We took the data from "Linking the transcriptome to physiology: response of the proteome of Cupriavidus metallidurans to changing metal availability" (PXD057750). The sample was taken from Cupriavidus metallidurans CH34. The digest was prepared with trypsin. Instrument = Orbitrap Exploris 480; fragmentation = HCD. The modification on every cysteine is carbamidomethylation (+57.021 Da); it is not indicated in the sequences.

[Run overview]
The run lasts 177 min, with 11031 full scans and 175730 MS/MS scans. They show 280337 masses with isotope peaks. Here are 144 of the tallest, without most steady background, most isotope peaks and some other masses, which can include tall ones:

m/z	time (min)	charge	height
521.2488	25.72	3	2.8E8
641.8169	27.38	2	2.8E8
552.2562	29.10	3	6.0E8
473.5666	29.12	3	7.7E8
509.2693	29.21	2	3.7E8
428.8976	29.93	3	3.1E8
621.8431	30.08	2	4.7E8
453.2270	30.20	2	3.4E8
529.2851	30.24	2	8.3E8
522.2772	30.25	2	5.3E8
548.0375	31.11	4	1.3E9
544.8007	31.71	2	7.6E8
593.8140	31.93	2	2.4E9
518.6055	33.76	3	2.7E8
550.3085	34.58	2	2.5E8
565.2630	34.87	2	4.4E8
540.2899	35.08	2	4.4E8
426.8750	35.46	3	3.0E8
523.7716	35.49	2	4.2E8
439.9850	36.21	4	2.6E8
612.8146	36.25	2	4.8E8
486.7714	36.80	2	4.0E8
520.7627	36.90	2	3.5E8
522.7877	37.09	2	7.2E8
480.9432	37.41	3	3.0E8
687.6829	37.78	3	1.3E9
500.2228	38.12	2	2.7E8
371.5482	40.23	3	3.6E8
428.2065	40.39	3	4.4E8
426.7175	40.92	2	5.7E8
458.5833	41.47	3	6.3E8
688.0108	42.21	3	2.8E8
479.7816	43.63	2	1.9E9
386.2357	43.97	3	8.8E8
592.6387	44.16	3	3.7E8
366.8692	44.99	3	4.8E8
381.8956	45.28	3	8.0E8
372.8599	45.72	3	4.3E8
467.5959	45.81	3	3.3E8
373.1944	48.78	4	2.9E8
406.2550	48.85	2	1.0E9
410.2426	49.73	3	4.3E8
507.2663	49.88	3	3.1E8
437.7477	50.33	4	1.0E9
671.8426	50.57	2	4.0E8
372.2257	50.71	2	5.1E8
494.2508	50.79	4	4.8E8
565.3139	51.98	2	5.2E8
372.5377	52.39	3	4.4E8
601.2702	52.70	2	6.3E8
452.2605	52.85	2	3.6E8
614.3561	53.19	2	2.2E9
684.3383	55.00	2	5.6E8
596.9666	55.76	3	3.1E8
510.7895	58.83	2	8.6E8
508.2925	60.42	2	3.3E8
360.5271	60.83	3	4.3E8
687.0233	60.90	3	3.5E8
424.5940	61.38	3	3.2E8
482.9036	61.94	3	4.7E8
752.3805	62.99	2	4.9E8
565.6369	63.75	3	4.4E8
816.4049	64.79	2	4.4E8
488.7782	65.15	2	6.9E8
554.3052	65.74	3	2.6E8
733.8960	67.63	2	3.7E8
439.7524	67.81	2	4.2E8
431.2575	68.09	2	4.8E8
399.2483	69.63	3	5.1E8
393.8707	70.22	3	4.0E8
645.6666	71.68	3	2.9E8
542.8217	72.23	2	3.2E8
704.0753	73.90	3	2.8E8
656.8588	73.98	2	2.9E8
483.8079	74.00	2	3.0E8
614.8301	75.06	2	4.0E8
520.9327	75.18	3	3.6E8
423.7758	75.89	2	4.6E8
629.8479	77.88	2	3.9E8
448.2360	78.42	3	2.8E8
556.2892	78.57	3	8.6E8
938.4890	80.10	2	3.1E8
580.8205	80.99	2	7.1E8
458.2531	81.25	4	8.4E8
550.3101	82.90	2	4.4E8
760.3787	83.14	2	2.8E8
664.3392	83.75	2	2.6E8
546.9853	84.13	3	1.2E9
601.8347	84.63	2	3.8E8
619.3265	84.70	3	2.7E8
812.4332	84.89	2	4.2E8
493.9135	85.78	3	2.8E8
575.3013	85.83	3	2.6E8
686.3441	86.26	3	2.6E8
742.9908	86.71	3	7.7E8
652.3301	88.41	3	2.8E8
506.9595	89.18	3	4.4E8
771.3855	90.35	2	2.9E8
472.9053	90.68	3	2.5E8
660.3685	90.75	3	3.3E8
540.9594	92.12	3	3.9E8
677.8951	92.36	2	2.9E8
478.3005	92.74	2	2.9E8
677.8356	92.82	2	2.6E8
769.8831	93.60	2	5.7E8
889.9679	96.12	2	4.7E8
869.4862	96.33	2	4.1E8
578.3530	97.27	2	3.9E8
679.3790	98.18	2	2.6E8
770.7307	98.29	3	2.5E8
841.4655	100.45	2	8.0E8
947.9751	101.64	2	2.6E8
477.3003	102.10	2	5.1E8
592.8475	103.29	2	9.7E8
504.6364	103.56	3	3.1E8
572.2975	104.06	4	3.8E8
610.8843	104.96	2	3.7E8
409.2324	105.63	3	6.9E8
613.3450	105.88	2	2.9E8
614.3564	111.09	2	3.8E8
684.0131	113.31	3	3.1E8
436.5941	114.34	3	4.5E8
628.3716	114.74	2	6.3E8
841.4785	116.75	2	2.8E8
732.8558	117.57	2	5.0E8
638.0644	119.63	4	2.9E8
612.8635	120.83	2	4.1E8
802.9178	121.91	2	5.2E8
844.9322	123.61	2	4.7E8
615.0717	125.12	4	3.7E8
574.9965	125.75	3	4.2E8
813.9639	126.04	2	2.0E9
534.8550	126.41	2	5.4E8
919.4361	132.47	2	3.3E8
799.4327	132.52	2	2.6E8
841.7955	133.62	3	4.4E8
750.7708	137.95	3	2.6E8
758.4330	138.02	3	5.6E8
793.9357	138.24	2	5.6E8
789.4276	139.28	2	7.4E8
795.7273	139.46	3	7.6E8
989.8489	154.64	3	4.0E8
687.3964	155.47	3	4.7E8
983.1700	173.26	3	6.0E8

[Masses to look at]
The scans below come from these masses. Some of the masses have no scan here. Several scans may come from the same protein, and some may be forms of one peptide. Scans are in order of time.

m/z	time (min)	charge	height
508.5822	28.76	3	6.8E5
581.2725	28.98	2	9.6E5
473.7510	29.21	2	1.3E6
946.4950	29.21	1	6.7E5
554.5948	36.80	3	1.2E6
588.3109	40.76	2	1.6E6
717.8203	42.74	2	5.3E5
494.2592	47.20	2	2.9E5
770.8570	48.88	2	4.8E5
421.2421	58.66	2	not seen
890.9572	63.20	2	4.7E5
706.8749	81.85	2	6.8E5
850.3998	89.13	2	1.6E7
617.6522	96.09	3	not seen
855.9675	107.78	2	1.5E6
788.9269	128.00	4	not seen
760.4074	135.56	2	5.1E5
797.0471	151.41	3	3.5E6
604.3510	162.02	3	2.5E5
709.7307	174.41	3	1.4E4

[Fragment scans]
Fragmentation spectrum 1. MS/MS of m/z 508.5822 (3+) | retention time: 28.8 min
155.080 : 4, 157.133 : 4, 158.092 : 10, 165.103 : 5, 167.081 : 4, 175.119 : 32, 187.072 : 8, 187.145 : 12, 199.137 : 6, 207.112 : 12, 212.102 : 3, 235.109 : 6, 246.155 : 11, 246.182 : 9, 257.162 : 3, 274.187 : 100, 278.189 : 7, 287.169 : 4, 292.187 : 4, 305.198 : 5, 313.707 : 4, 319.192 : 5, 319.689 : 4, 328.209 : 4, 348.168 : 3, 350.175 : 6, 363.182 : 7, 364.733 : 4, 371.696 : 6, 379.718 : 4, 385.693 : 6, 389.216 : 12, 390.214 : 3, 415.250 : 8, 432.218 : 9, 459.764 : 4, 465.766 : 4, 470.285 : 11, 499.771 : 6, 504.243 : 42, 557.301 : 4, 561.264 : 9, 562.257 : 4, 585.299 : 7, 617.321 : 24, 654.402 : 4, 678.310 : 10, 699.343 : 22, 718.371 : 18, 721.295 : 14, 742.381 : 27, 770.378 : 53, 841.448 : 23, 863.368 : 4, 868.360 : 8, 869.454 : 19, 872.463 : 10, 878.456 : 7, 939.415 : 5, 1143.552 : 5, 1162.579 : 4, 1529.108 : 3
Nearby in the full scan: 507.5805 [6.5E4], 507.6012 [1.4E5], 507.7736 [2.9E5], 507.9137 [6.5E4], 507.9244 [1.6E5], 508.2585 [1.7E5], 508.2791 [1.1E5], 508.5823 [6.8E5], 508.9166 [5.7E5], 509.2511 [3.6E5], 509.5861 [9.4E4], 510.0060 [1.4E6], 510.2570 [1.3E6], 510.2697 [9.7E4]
Matches:
* YAKGEEQTIDDVR 0.99
Fragment annotation:
274.187	y2
504.243	y4
175.119	y1
617.321	y5
718.371	y6
389.216	y3
207.112	a2
678.310	b6
158.092	y1-NH3
235.109	b2
257.162	y2-NH3

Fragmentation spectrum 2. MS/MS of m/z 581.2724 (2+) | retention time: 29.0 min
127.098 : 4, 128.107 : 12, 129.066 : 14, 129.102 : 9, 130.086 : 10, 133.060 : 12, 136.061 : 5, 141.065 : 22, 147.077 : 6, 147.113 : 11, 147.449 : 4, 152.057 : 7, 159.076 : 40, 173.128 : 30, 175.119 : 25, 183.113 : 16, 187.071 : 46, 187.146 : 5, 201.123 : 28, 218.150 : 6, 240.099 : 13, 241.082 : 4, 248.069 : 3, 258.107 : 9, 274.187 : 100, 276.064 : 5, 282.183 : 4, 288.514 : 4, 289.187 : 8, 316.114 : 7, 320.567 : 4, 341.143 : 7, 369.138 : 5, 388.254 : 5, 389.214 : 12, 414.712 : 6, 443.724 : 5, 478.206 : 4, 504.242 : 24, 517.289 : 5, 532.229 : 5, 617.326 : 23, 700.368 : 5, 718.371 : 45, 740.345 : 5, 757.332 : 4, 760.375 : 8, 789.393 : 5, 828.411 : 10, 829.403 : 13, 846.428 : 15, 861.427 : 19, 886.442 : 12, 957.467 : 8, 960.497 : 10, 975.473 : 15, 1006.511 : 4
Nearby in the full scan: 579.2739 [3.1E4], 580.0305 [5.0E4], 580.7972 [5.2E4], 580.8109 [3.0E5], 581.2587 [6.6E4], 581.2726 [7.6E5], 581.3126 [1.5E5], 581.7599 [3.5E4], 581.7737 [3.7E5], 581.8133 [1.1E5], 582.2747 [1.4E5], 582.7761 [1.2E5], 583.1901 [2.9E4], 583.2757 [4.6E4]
Compared with scan 1, the neutral mass is about 362.19 Da lighter. Recurring here: that scan's y1, y2, y3, y4, y5 and y6. Shifted by that mass: scan 1's b6 to 316.114 (b3 here).
Matches:
* GEEQTIDDVR 0.99
Fragment annotation:
274.187	y2
187.071	b2
718.371	y6
159.076	a2
175.119	y1
504.242	y4
617.326	y5
975.473	y8
846.428	y7
240.099	int. EQ-H2O
829.403	y7-NH3
389.214	y3
258.107	int. EQ
957.467	y8-H2O
316.114	b3
414.712	y7-H2O^2+
700.368	y6-H2O

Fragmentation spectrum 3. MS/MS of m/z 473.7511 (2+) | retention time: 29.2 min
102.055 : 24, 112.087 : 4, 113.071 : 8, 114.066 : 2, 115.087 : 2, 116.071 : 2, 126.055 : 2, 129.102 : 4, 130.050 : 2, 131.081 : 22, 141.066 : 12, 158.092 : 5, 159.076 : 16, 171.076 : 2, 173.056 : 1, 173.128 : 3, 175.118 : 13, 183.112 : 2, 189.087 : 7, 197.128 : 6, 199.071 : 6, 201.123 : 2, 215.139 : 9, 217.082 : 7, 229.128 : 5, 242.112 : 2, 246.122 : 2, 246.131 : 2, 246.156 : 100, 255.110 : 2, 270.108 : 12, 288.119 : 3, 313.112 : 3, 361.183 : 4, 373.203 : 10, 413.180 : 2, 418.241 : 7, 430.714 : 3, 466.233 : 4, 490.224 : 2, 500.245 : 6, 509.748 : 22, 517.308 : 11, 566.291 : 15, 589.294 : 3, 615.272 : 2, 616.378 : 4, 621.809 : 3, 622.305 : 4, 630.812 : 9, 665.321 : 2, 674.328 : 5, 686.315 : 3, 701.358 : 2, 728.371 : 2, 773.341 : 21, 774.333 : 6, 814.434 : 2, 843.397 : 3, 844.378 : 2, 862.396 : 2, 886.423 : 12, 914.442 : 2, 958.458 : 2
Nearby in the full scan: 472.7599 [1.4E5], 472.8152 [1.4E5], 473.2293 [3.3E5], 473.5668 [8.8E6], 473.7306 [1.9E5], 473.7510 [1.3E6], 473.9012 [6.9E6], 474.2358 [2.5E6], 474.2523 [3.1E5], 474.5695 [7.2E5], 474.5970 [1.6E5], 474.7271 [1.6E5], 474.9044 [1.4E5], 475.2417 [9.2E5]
Matches:
* SAQ[+0.9840]AAVTAAR 0.99
Fragment annotation:
246.156	y2
131.081	a2
159.076	b2
175.118	y1
270.108	b3-H2O
141.066	b2-H2O
517.308	y5
418.241	y4
229.128	y2-NH3
158.092	y1-NH3
112.087	R-NH3 immonium
173.128	int. VT-CO
288.119	b3
201.123	int. VT
183.112	int. VT-H2O

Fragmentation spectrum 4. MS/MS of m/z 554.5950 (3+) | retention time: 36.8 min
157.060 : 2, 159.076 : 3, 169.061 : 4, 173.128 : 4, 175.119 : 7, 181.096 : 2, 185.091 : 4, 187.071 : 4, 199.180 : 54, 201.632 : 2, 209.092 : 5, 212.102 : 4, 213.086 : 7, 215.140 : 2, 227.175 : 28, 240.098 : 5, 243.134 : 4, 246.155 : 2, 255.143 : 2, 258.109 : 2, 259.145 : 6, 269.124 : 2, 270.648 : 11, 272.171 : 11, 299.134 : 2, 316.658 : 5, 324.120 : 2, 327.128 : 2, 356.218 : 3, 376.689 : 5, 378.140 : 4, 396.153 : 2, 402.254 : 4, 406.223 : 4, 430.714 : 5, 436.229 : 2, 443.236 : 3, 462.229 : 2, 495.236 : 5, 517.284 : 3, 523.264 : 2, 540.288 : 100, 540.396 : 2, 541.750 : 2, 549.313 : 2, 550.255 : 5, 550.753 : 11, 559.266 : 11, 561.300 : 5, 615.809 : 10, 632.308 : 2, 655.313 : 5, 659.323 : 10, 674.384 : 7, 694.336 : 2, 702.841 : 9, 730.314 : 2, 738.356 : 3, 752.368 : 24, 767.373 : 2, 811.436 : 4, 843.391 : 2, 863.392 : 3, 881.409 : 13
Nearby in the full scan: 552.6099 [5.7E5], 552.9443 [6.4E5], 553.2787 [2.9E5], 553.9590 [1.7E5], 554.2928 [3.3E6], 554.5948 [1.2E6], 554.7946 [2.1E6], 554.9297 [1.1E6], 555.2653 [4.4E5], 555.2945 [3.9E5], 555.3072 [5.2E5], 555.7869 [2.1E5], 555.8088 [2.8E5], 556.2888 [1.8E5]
Matches:
* EGASSIQELDDDRAR 0.99
Fragment annotation:
559.266	y9^2+
550.753	y9-NH3^2+
615.809	y10^2+
659.323	y11^2+
702.841	y12^2+
175.119	y1
259.145	y4^2+
316.658	y5^2+
240.098	b3-H2O
495.236	y8^2+
550.255	y9-H2O^2+
430.714	y7^2+
169.061	b2-H2O
187.071	b2
402.254	y3
738.356	y13^2+
159.076	a2
517.284	y4
327.128	b4-H2O
730.314	y6-NH3
201.632	y3^2+
258.109	b3
246.155	y2
632.308	y5
843.391	y7-NH3
Probably co-isolated: LIEPDPGNPR/2 at m/z 554.29, with b2 227.175, y2 272.171, b3 356.218, y4 443.236, y5 540.288, y6 655.313, y7 752.368, y8 881.409

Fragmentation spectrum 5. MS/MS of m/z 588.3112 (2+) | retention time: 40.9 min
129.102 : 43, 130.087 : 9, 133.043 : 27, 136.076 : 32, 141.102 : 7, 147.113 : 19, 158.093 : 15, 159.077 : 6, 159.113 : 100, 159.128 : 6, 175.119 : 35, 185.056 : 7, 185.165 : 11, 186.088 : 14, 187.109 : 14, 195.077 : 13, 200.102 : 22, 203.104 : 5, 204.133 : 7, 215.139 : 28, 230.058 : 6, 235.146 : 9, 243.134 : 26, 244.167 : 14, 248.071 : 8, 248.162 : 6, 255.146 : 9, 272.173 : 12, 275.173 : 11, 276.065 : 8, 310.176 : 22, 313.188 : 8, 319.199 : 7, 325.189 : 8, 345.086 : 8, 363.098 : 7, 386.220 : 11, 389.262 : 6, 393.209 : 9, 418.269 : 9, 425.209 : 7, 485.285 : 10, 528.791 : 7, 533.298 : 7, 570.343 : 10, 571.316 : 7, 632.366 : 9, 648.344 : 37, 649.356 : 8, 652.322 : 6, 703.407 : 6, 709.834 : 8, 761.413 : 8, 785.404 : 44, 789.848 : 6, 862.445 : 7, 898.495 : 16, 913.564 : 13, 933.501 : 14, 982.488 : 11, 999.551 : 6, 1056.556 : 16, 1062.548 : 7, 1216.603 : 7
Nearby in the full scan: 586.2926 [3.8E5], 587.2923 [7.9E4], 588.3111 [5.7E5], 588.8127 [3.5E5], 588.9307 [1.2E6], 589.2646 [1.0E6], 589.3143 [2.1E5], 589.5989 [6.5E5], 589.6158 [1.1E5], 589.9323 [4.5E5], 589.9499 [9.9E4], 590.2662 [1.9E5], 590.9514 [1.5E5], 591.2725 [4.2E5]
Matches:
* IEATEVDVATK 0.99
Fragment annotation:
129.102	y1-H2O
215.139	a2
243.134	b2
147.113	y1
933.501	y9
632.366	y6
130.087	y1-NH3
418.269	y4
761.413	y7
1062.548	y10
862.445	y8
319.199	y3
533.298	y5
248.162	y2
Probably co-isolated: SVCDSCGTIHYVNPR/3 at m/z 588.93, with y1 175.119, b2 187.109, y2 272.173, y3 386.220, y4 485.285, y7 898.495, y10 1216.603

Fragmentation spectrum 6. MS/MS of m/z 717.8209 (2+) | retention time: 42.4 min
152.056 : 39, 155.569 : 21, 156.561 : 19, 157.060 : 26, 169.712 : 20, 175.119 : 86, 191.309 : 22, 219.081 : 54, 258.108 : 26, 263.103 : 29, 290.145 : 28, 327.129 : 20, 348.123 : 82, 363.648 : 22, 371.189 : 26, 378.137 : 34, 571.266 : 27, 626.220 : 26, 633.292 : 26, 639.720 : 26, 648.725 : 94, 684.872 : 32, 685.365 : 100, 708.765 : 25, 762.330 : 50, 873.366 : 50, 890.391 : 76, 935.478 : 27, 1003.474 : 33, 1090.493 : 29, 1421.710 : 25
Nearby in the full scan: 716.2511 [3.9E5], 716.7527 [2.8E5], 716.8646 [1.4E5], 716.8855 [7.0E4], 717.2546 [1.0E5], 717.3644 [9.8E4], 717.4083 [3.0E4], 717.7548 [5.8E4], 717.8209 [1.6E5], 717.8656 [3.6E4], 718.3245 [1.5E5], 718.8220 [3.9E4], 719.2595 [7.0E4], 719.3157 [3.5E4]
Relative to scan 4, this peptide measures about 227.14 Da lighter. Recurring here: scan 4's b3 and y1. Moved by the same mass: scan 4's y4 to 290.145 (y2 here).
Matches:
* EGASSIQELDDDR 0.99
Fragment annotation:
175.119	y1
890.391	y7
873.366	y7-NH3
762.330	y6
1003.474	y8
1090.493	y9
290.145	y2
633.292	y5
258.108	b3
327.129	b4-H2O

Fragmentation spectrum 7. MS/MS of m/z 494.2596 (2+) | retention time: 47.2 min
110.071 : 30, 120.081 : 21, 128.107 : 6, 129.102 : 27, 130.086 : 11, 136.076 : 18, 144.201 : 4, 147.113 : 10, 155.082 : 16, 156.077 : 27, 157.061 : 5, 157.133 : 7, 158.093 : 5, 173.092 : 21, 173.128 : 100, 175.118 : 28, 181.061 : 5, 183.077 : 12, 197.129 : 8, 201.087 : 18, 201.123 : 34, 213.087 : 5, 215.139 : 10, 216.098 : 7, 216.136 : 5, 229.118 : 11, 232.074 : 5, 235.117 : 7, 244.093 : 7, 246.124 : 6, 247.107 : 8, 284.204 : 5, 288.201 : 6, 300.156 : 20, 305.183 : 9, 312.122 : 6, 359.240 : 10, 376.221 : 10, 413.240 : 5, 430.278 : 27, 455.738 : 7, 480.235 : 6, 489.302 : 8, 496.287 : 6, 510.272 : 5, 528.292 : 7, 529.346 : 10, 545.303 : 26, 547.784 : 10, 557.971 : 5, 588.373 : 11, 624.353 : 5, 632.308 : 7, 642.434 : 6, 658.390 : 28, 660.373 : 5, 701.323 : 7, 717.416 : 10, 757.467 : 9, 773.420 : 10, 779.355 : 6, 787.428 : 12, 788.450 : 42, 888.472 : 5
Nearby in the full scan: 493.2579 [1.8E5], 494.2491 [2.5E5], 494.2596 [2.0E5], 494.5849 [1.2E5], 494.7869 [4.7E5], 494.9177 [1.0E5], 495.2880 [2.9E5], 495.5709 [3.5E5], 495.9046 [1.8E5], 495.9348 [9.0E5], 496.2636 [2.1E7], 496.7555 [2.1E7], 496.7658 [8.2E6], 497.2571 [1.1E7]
Matches:
* EAELDAALR 0.99
Fragment annotation:
658.390	y6
175.118	y1
430.278	y4
545.303	y5
173.092	a2
300.156	int. LDA
201.087	b2
787.428	y7
183.077	b2-H2O
359.240	y3
312.122	b3-H2O
288.201	y2
158.093	y1-NH3
Probably co-isolated: TVAEVIASAK/2 at m/z 494.79, with y1 147.113, b2 201.123, y3 305.183, y4 376.221, y5 489.302, y6 588.373, y7 717.416, y8 788.450

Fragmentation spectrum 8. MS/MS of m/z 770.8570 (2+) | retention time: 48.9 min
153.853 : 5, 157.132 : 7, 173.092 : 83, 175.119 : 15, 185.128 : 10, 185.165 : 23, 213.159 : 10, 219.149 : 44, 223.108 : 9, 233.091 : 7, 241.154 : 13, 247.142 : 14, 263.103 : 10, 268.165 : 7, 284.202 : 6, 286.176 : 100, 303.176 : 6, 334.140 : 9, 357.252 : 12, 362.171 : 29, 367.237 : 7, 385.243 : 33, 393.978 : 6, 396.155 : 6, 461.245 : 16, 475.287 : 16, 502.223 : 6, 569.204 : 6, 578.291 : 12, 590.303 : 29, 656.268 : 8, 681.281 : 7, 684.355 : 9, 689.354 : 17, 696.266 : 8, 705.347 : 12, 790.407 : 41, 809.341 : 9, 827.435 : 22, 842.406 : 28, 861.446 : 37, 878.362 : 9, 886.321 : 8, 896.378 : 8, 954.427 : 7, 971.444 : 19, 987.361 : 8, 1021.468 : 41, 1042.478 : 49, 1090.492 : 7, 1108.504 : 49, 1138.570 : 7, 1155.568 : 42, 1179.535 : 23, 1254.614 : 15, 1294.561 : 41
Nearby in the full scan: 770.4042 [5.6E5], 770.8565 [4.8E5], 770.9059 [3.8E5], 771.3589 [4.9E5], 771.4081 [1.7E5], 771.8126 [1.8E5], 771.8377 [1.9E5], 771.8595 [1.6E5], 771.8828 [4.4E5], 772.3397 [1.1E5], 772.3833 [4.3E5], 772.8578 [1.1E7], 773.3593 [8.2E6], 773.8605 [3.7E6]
Matches:
* VFDASCATVESAGAR 0.99
Fragment annotation:
1108.504	y11
219.149	a2
1021.468	y10
1294.561	y13
790.407	y8
861.446	y9
362.171	b3
1179.535	y12
689.354	y7
461.245	y5
175.119	y1
247.142	b2
334.140	int. FDA
1090.492	y11-H2O
502.223	b5-H2O
303.176	y3

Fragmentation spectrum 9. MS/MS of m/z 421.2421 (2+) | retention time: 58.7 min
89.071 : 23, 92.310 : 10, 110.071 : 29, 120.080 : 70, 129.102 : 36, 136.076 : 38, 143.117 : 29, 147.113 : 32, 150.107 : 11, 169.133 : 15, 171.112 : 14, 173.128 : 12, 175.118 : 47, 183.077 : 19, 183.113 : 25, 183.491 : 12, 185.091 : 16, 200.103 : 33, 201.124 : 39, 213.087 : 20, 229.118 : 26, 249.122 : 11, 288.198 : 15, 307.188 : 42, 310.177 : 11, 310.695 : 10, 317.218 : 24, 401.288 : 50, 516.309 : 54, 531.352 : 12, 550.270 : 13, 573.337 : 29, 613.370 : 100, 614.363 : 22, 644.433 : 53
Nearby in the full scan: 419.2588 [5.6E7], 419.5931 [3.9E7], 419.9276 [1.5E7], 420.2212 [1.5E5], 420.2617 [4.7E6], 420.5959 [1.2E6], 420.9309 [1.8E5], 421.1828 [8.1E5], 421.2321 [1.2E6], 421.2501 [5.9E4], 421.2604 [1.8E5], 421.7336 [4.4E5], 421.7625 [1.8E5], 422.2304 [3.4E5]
Matches:
* IDPDLLR 0.85
Fragment annotation:
613.370	y5
516.309	y4
401.288	y3
175.118	y1
307.188	y5^2+
201.124	a2
229.118	b2
288.198	y2

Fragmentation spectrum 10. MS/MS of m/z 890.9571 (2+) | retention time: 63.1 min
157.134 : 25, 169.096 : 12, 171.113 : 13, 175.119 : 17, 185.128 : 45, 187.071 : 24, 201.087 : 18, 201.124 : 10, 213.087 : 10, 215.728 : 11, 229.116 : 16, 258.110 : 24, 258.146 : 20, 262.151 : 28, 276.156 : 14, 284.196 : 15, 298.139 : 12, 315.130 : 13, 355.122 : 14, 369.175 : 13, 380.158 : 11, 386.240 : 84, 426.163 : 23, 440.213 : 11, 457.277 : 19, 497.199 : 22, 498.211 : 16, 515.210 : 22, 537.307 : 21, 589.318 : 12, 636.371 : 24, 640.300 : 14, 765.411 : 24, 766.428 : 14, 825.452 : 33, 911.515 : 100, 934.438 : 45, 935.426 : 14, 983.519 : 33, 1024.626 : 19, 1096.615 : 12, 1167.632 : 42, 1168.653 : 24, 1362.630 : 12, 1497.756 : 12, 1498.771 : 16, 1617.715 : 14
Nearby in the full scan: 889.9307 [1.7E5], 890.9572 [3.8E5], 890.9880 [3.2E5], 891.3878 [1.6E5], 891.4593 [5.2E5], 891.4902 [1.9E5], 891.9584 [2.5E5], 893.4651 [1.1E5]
Matches:
* EGGEAAVALASPAEAAPAAK 0.90
Fragment annotation:
386.240	y4
1167.632	y13
983.519	y11
825.452	y9
258.110	int. GEA
187.071	b2
426.163	b5-H2O
515.210	b6
497.199	b6-H2O
457.277	y5
284.196	int. VAL
355.122	b4-H2O
369.175	int. PAEA
315.130	int. GGEA
1096.615	y12
298.139	int. PAE
440.213	int. PAEAA
201.124	y2-NH3

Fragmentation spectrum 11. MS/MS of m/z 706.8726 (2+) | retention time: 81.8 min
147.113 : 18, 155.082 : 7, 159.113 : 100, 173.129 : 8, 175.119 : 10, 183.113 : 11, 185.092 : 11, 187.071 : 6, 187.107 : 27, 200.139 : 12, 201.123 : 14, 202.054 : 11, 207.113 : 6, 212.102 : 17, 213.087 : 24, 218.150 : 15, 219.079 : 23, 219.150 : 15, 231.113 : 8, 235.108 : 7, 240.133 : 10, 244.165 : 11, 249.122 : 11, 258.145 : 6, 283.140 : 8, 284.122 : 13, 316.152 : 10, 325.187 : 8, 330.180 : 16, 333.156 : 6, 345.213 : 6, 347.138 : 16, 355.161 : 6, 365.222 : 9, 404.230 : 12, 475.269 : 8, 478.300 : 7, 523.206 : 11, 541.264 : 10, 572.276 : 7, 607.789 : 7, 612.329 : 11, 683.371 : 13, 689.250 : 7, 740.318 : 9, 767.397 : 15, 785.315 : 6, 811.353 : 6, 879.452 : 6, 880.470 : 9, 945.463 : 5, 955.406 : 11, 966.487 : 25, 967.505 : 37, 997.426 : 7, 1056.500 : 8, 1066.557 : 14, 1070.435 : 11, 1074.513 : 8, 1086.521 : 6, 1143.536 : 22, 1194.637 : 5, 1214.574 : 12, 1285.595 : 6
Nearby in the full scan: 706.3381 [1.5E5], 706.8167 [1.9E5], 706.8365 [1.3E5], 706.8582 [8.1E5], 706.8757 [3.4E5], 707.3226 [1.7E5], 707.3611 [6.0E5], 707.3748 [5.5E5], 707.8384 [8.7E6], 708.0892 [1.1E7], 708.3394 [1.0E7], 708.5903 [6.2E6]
Matches:
* ISFVSSTAQFTPK 0.90
Fragment annotation:
966.487	y9
147.113	y1
330.180	b3-H2O
201.123	b2
183.113	b2-H2O
244.165	y2
173.129	a2
879.452	y8
345.213	y3
Probably co-isolated: AM[+15.9949]QVSLSSDLFAK/2 at m/z 706.86, with y2 218.150, b2 219.079, b3 347.138, y4 478.300, y7 767.397, y8 880.470, y9 967.505, y11 1194.637

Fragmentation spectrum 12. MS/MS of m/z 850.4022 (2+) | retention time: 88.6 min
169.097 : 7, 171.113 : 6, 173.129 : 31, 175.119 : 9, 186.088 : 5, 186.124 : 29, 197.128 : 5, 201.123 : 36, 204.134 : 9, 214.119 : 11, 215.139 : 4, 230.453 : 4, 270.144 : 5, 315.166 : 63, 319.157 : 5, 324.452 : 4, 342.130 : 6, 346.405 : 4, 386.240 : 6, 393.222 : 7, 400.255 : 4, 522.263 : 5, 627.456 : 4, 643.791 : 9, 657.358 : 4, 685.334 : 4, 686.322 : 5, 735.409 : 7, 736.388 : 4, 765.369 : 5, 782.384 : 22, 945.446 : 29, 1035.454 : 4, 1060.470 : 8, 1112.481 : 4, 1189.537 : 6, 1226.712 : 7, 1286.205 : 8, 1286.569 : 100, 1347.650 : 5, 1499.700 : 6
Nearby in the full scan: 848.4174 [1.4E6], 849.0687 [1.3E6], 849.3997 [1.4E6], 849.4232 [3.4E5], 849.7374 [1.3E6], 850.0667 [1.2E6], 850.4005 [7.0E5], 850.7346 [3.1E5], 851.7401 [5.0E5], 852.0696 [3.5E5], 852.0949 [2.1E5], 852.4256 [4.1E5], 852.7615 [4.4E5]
Matches:
* TVNVPEDYPYEAFR 0.99
Fragment annotation:
1286.569	y10
315.166	b3
201.123	b2
173.129	a2
945.446	y7
186.124	int. VN-CO
782.384	y6
214.119	int. VN
643.791	y10^2+
175.119	y1
1060.470	y8
393.222	y3
342.130	int. PED
1189.537	y9
1499.700	y12
522.263	y4
765.369	y6-NH3
197.128	int. VP
685.334	y5

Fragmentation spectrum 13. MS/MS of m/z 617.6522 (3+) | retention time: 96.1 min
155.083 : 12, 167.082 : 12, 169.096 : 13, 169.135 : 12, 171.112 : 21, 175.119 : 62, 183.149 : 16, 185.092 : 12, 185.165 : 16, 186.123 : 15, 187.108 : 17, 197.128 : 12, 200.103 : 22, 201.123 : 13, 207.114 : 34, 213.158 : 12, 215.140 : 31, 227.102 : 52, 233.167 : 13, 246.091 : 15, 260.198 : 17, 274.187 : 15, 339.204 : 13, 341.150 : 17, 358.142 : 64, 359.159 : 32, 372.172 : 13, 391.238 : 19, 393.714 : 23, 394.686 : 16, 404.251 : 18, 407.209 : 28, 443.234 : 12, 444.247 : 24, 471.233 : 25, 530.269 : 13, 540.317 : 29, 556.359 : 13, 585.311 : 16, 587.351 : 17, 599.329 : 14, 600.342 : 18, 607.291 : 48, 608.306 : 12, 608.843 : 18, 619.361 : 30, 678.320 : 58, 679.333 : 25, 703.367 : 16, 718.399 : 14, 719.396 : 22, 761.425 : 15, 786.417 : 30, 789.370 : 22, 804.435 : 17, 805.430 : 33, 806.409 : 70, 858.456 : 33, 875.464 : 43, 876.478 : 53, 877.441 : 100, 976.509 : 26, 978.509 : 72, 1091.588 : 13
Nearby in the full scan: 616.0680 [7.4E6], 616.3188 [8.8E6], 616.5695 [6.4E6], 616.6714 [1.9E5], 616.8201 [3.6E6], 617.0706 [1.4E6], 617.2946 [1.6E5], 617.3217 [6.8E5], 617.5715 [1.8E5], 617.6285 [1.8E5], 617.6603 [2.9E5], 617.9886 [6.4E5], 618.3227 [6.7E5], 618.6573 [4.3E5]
Matches:
* GGKPSIYTAVAQAAETMR 0.90
Fragment annotation:
175.119	y1
678.320	y6
607.291	y5
875.464	b9
786.417	b8-H2O
540.317	b6
407.209	y3
393.714	b8-H2O^2+
789.370	y7-NH3
804.435	b8
703.367	b7
394.686	y7-H2O^2+

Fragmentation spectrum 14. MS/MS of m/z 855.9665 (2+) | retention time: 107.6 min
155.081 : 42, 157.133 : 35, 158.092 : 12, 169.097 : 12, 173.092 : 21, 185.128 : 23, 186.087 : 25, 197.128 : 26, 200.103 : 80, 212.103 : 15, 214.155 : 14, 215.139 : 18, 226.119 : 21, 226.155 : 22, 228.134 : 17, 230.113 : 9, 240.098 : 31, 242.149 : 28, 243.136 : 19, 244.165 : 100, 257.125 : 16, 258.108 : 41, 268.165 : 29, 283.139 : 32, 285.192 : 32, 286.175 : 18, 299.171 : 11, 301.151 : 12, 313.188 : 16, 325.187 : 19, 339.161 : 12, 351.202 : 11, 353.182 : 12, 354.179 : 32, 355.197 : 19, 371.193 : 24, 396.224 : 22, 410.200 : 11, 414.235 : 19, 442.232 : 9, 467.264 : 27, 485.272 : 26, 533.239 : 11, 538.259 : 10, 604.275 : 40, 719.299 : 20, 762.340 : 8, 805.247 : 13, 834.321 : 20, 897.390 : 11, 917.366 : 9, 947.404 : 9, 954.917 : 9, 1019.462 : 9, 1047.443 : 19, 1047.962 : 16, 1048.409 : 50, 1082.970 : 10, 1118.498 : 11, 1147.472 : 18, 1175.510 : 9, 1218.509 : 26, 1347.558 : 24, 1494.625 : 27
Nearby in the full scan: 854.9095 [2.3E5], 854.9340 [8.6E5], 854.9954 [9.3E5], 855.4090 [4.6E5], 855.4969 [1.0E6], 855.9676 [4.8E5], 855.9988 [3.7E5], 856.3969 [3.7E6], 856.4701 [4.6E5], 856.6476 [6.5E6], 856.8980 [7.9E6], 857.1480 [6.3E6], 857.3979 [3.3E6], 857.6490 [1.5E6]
Matches: none found

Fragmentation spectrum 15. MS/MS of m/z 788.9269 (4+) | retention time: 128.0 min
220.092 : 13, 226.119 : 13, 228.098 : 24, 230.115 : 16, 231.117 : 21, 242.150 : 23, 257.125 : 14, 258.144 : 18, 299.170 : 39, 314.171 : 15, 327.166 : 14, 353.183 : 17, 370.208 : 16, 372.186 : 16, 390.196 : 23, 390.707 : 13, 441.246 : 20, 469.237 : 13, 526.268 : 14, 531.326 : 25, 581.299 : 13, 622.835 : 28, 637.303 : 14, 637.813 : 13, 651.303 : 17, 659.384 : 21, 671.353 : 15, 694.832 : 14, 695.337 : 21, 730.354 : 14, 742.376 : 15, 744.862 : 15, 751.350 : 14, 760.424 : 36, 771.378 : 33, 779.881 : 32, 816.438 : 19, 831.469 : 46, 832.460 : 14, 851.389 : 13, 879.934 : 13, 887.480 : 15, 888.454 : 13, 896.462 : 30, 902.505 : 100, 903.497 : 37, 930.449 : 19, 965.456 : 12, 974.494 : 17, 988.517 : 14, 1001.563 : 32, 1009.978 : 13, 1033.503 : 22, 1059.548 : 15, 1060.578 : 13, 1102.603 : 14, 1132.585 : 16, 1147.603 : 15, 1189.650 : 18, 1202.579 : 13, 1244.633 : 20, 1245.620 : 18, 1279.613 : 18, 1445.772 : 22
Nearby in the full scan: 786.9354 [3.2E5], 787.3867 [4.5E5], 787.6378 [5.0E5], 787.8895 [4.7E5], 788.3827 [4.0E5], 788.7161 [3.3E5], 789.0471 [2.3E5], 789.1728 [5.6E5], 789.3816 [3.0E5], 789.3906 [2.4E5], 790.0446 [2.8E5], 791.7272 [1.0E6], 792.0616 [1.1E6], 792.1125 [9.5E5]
Matches:
* AQVAAAQSAIEAAQAQVVGAQSTVAATQATIAR 0.90
Fragment annotation:
902.505	y9
831.469	y8
299.170	b3
760.424	y7
1001.563	y10
531.326	y5
242.150	int. VAA
1445.772	y15
659.384	y6
441.246	b5
1189.650	y12
353.183	b4-NH3
372.186	int. AATQ
370.208	b4
314.171	int. AIE
257.125	int. GAQ

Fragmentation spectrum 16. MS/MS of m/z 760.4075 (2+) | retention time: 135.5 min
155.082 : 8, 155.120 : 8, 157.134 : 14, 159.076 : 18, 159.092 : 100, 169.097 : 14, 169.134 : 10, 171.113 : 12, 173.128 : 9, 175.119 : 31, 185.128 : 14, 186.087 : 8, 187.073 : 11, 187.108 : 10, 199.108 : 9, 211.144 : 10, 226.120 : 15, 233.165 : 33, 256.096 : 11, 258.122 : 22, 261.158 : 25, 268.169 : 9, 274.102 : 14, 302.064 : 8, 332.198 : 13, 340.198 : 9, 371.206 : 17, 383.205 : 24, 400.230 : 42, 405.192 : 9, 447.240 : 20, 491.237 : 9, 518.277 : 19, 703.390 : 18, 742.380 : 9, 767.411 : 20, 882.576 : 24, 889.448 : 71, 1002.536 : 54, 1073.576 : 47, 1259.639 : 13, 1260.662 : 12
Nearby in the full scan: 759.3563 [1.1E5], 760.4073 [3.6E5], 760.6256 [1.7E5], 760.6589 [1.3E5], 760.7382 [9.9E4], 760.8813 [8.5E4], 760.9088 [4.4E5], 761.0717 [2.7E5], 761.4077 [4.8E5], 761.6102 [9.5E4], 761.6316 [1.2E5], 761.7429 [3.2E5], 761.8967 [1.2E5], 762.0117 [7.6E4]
Matches:
* FLWALEGGFVPAGR 0.99
Fragment annotation:
159.092	W immonium
889.448	y9
1002.536	y10
1073.576	y11
400.230	y4
233.165	a2
175.119	y1
261.158	b2
383.205	y4-NH3
258.122	int. WA
447.240	b3
518.277	b4
159.076	int. EG-CO
703.390	y7
371.206	int. LWA
226.120	int. PAG
157.134	int. AL-CO
185.128	int. AL
169.097	int. PA
1259.639	y12
187.073	int. EG

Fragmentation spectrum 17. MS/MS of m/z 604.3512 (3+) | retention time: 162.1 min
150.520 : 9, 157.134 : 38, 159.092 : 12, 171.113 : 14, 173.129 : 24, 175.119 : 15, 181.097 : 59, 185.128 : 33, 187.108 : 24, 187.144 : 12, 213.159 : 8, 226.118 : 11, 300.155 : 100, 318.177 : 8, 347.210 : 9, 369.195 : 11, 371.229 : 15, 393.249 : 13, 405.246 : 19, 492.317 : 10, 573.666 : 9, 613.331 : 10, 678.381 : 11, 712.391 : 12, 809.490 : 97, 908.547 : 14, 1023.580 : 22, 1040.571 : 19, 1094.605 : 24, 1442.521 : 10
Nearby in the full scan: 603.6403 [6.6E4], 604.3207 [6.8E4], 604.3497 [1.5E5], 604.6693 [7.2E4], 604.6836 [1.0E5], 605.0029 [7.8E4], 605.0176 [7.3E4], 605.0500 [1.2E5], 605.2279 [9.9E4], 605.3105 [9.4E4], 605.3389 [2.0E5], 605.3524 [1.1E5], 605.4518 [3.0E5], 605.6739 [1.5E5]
Matches:
* IGLGFLGLGSALVMLGHR 0.90
Fragment annotation:
1040.571	y10
175.119	y1
171.113	b2
712.391	y6
369.195	y3
613.331	y5

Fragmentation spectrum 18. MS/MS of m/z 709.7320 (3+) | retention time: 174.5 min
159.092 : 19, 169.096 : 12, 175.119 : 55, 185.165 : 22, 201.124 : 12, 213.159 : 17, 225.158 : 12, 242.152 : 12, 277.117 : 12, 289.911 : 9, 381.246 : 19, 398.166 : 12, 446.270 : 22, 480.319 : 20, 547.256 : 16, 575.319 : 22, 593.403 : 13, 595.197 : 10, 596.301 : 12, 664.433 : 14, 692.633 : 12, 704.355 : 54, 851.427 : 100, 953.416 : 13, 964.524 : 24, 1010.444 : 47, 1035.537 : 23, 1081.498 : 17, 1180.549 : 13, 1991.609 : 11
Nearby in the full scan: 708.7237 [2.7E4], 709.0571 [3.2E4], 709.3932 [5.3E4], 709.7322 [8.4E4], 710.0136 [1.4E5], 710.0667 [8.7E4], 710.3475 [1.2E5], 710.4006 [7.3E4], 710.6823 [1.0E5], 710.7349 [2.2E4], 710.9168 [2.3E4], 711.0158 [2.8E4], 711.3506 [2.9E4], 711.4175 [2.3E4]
Matches:
* LVPALVVLAAVAGGWYAWDR 0.90
Fragment annotation:
175.119	y1
1010.444	y8
185.165	a2
480.319	int. PALVV
381.246	b4
159.092	W immonium
213.159	b2
1081.498	y9
547.256	y4
953.416	y7
593.403	b6
1180.549	y10
Probably co-isolated: SDLQTNESFAALFEESIAR/3 at m/z 710.01, with y4 446.270, y6 704.355, y7 851.427, y9 1035.537

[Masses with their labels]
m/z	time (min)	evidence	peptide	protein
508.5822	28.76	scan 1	YAKGEEQTIDDVR	nrdJ
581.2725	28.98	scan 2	GEEQTIDDVR	nrdJ
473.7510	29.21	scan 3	SAQ[+0.9840]AAVTAAR	HlyD family secretion protein (Q1LMR0)
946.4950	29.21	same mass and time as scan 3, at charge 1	SAQ[+0.9840]AAVTAAR	HlyD family secretion protein (Q1LMR0)
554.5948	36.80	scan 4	EGASSIQELDDDRAR	HlyD family secretion protein (Q1LMR0)
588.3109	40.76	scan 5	IEATEVDVATK	HlyD family secretion protein (Q1LMR0)
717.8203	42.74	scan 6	EGASSIQELDDDR	HlyD family secretion protein (Q1LMR0)
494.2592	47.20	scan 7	EAELDAALR	HlyD family secretion protein (Q1LMR0)
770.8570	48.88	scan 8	VFDASCATVESAGAR	nrdJ
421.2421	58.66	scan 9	IDPDLLR	HlyD family secretion protein (Q1LMR0)
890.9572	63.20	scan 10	EGGEAAVALASPAEAAPAAK	nrdJ
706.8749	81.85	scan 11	ISFVSSTAQFTPK	HlyD family secretion protein (Q1LMR0)
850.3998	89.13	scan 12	TVNVPEDYPYEAFR	nrdJ
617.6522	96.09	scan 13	GGKPSIYTAVAQAAETMR	nrdJ
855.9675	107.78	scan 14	unknown	-
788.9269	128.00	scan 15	AQVAAAQSAIEAAQAQVVGAQSTVAATQATIAR	HlyD family secretion protein (Q1LMR0)
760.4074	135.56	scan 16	FLWALEGGFVPAGR	nrdJ
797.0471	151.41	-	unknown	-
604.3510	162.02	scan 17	IGLGFLGLGSALVMLGHR	nrdJ
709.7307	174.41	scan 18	LVPALVVLAAVAGGWYAWDR	HlyD family secretion protein (Q1LMR0)

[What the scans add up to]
- Scans 1, 2, 8, 10, 12, 13, 16 and 17: 8 peptides of Vitamin B12-dependent ribonucleotide reductase (nrdJ, Q1LLG7). These scans cover residues 26-38, 61-74, 104-121, 156-170, 367-384, 550-563 and 775-794 of its 832 residues.
- Scans 3, 4, 5, 6, 7, 9, 11, 15 and 18: 9 peptides of HlyD family secretion protein (Rmet_1685, Q1LMR0). These scans cover residues 8-27, 44-54, 127-135, 146-160, 163-205, 285-297 and 316-322 of its 355 residues.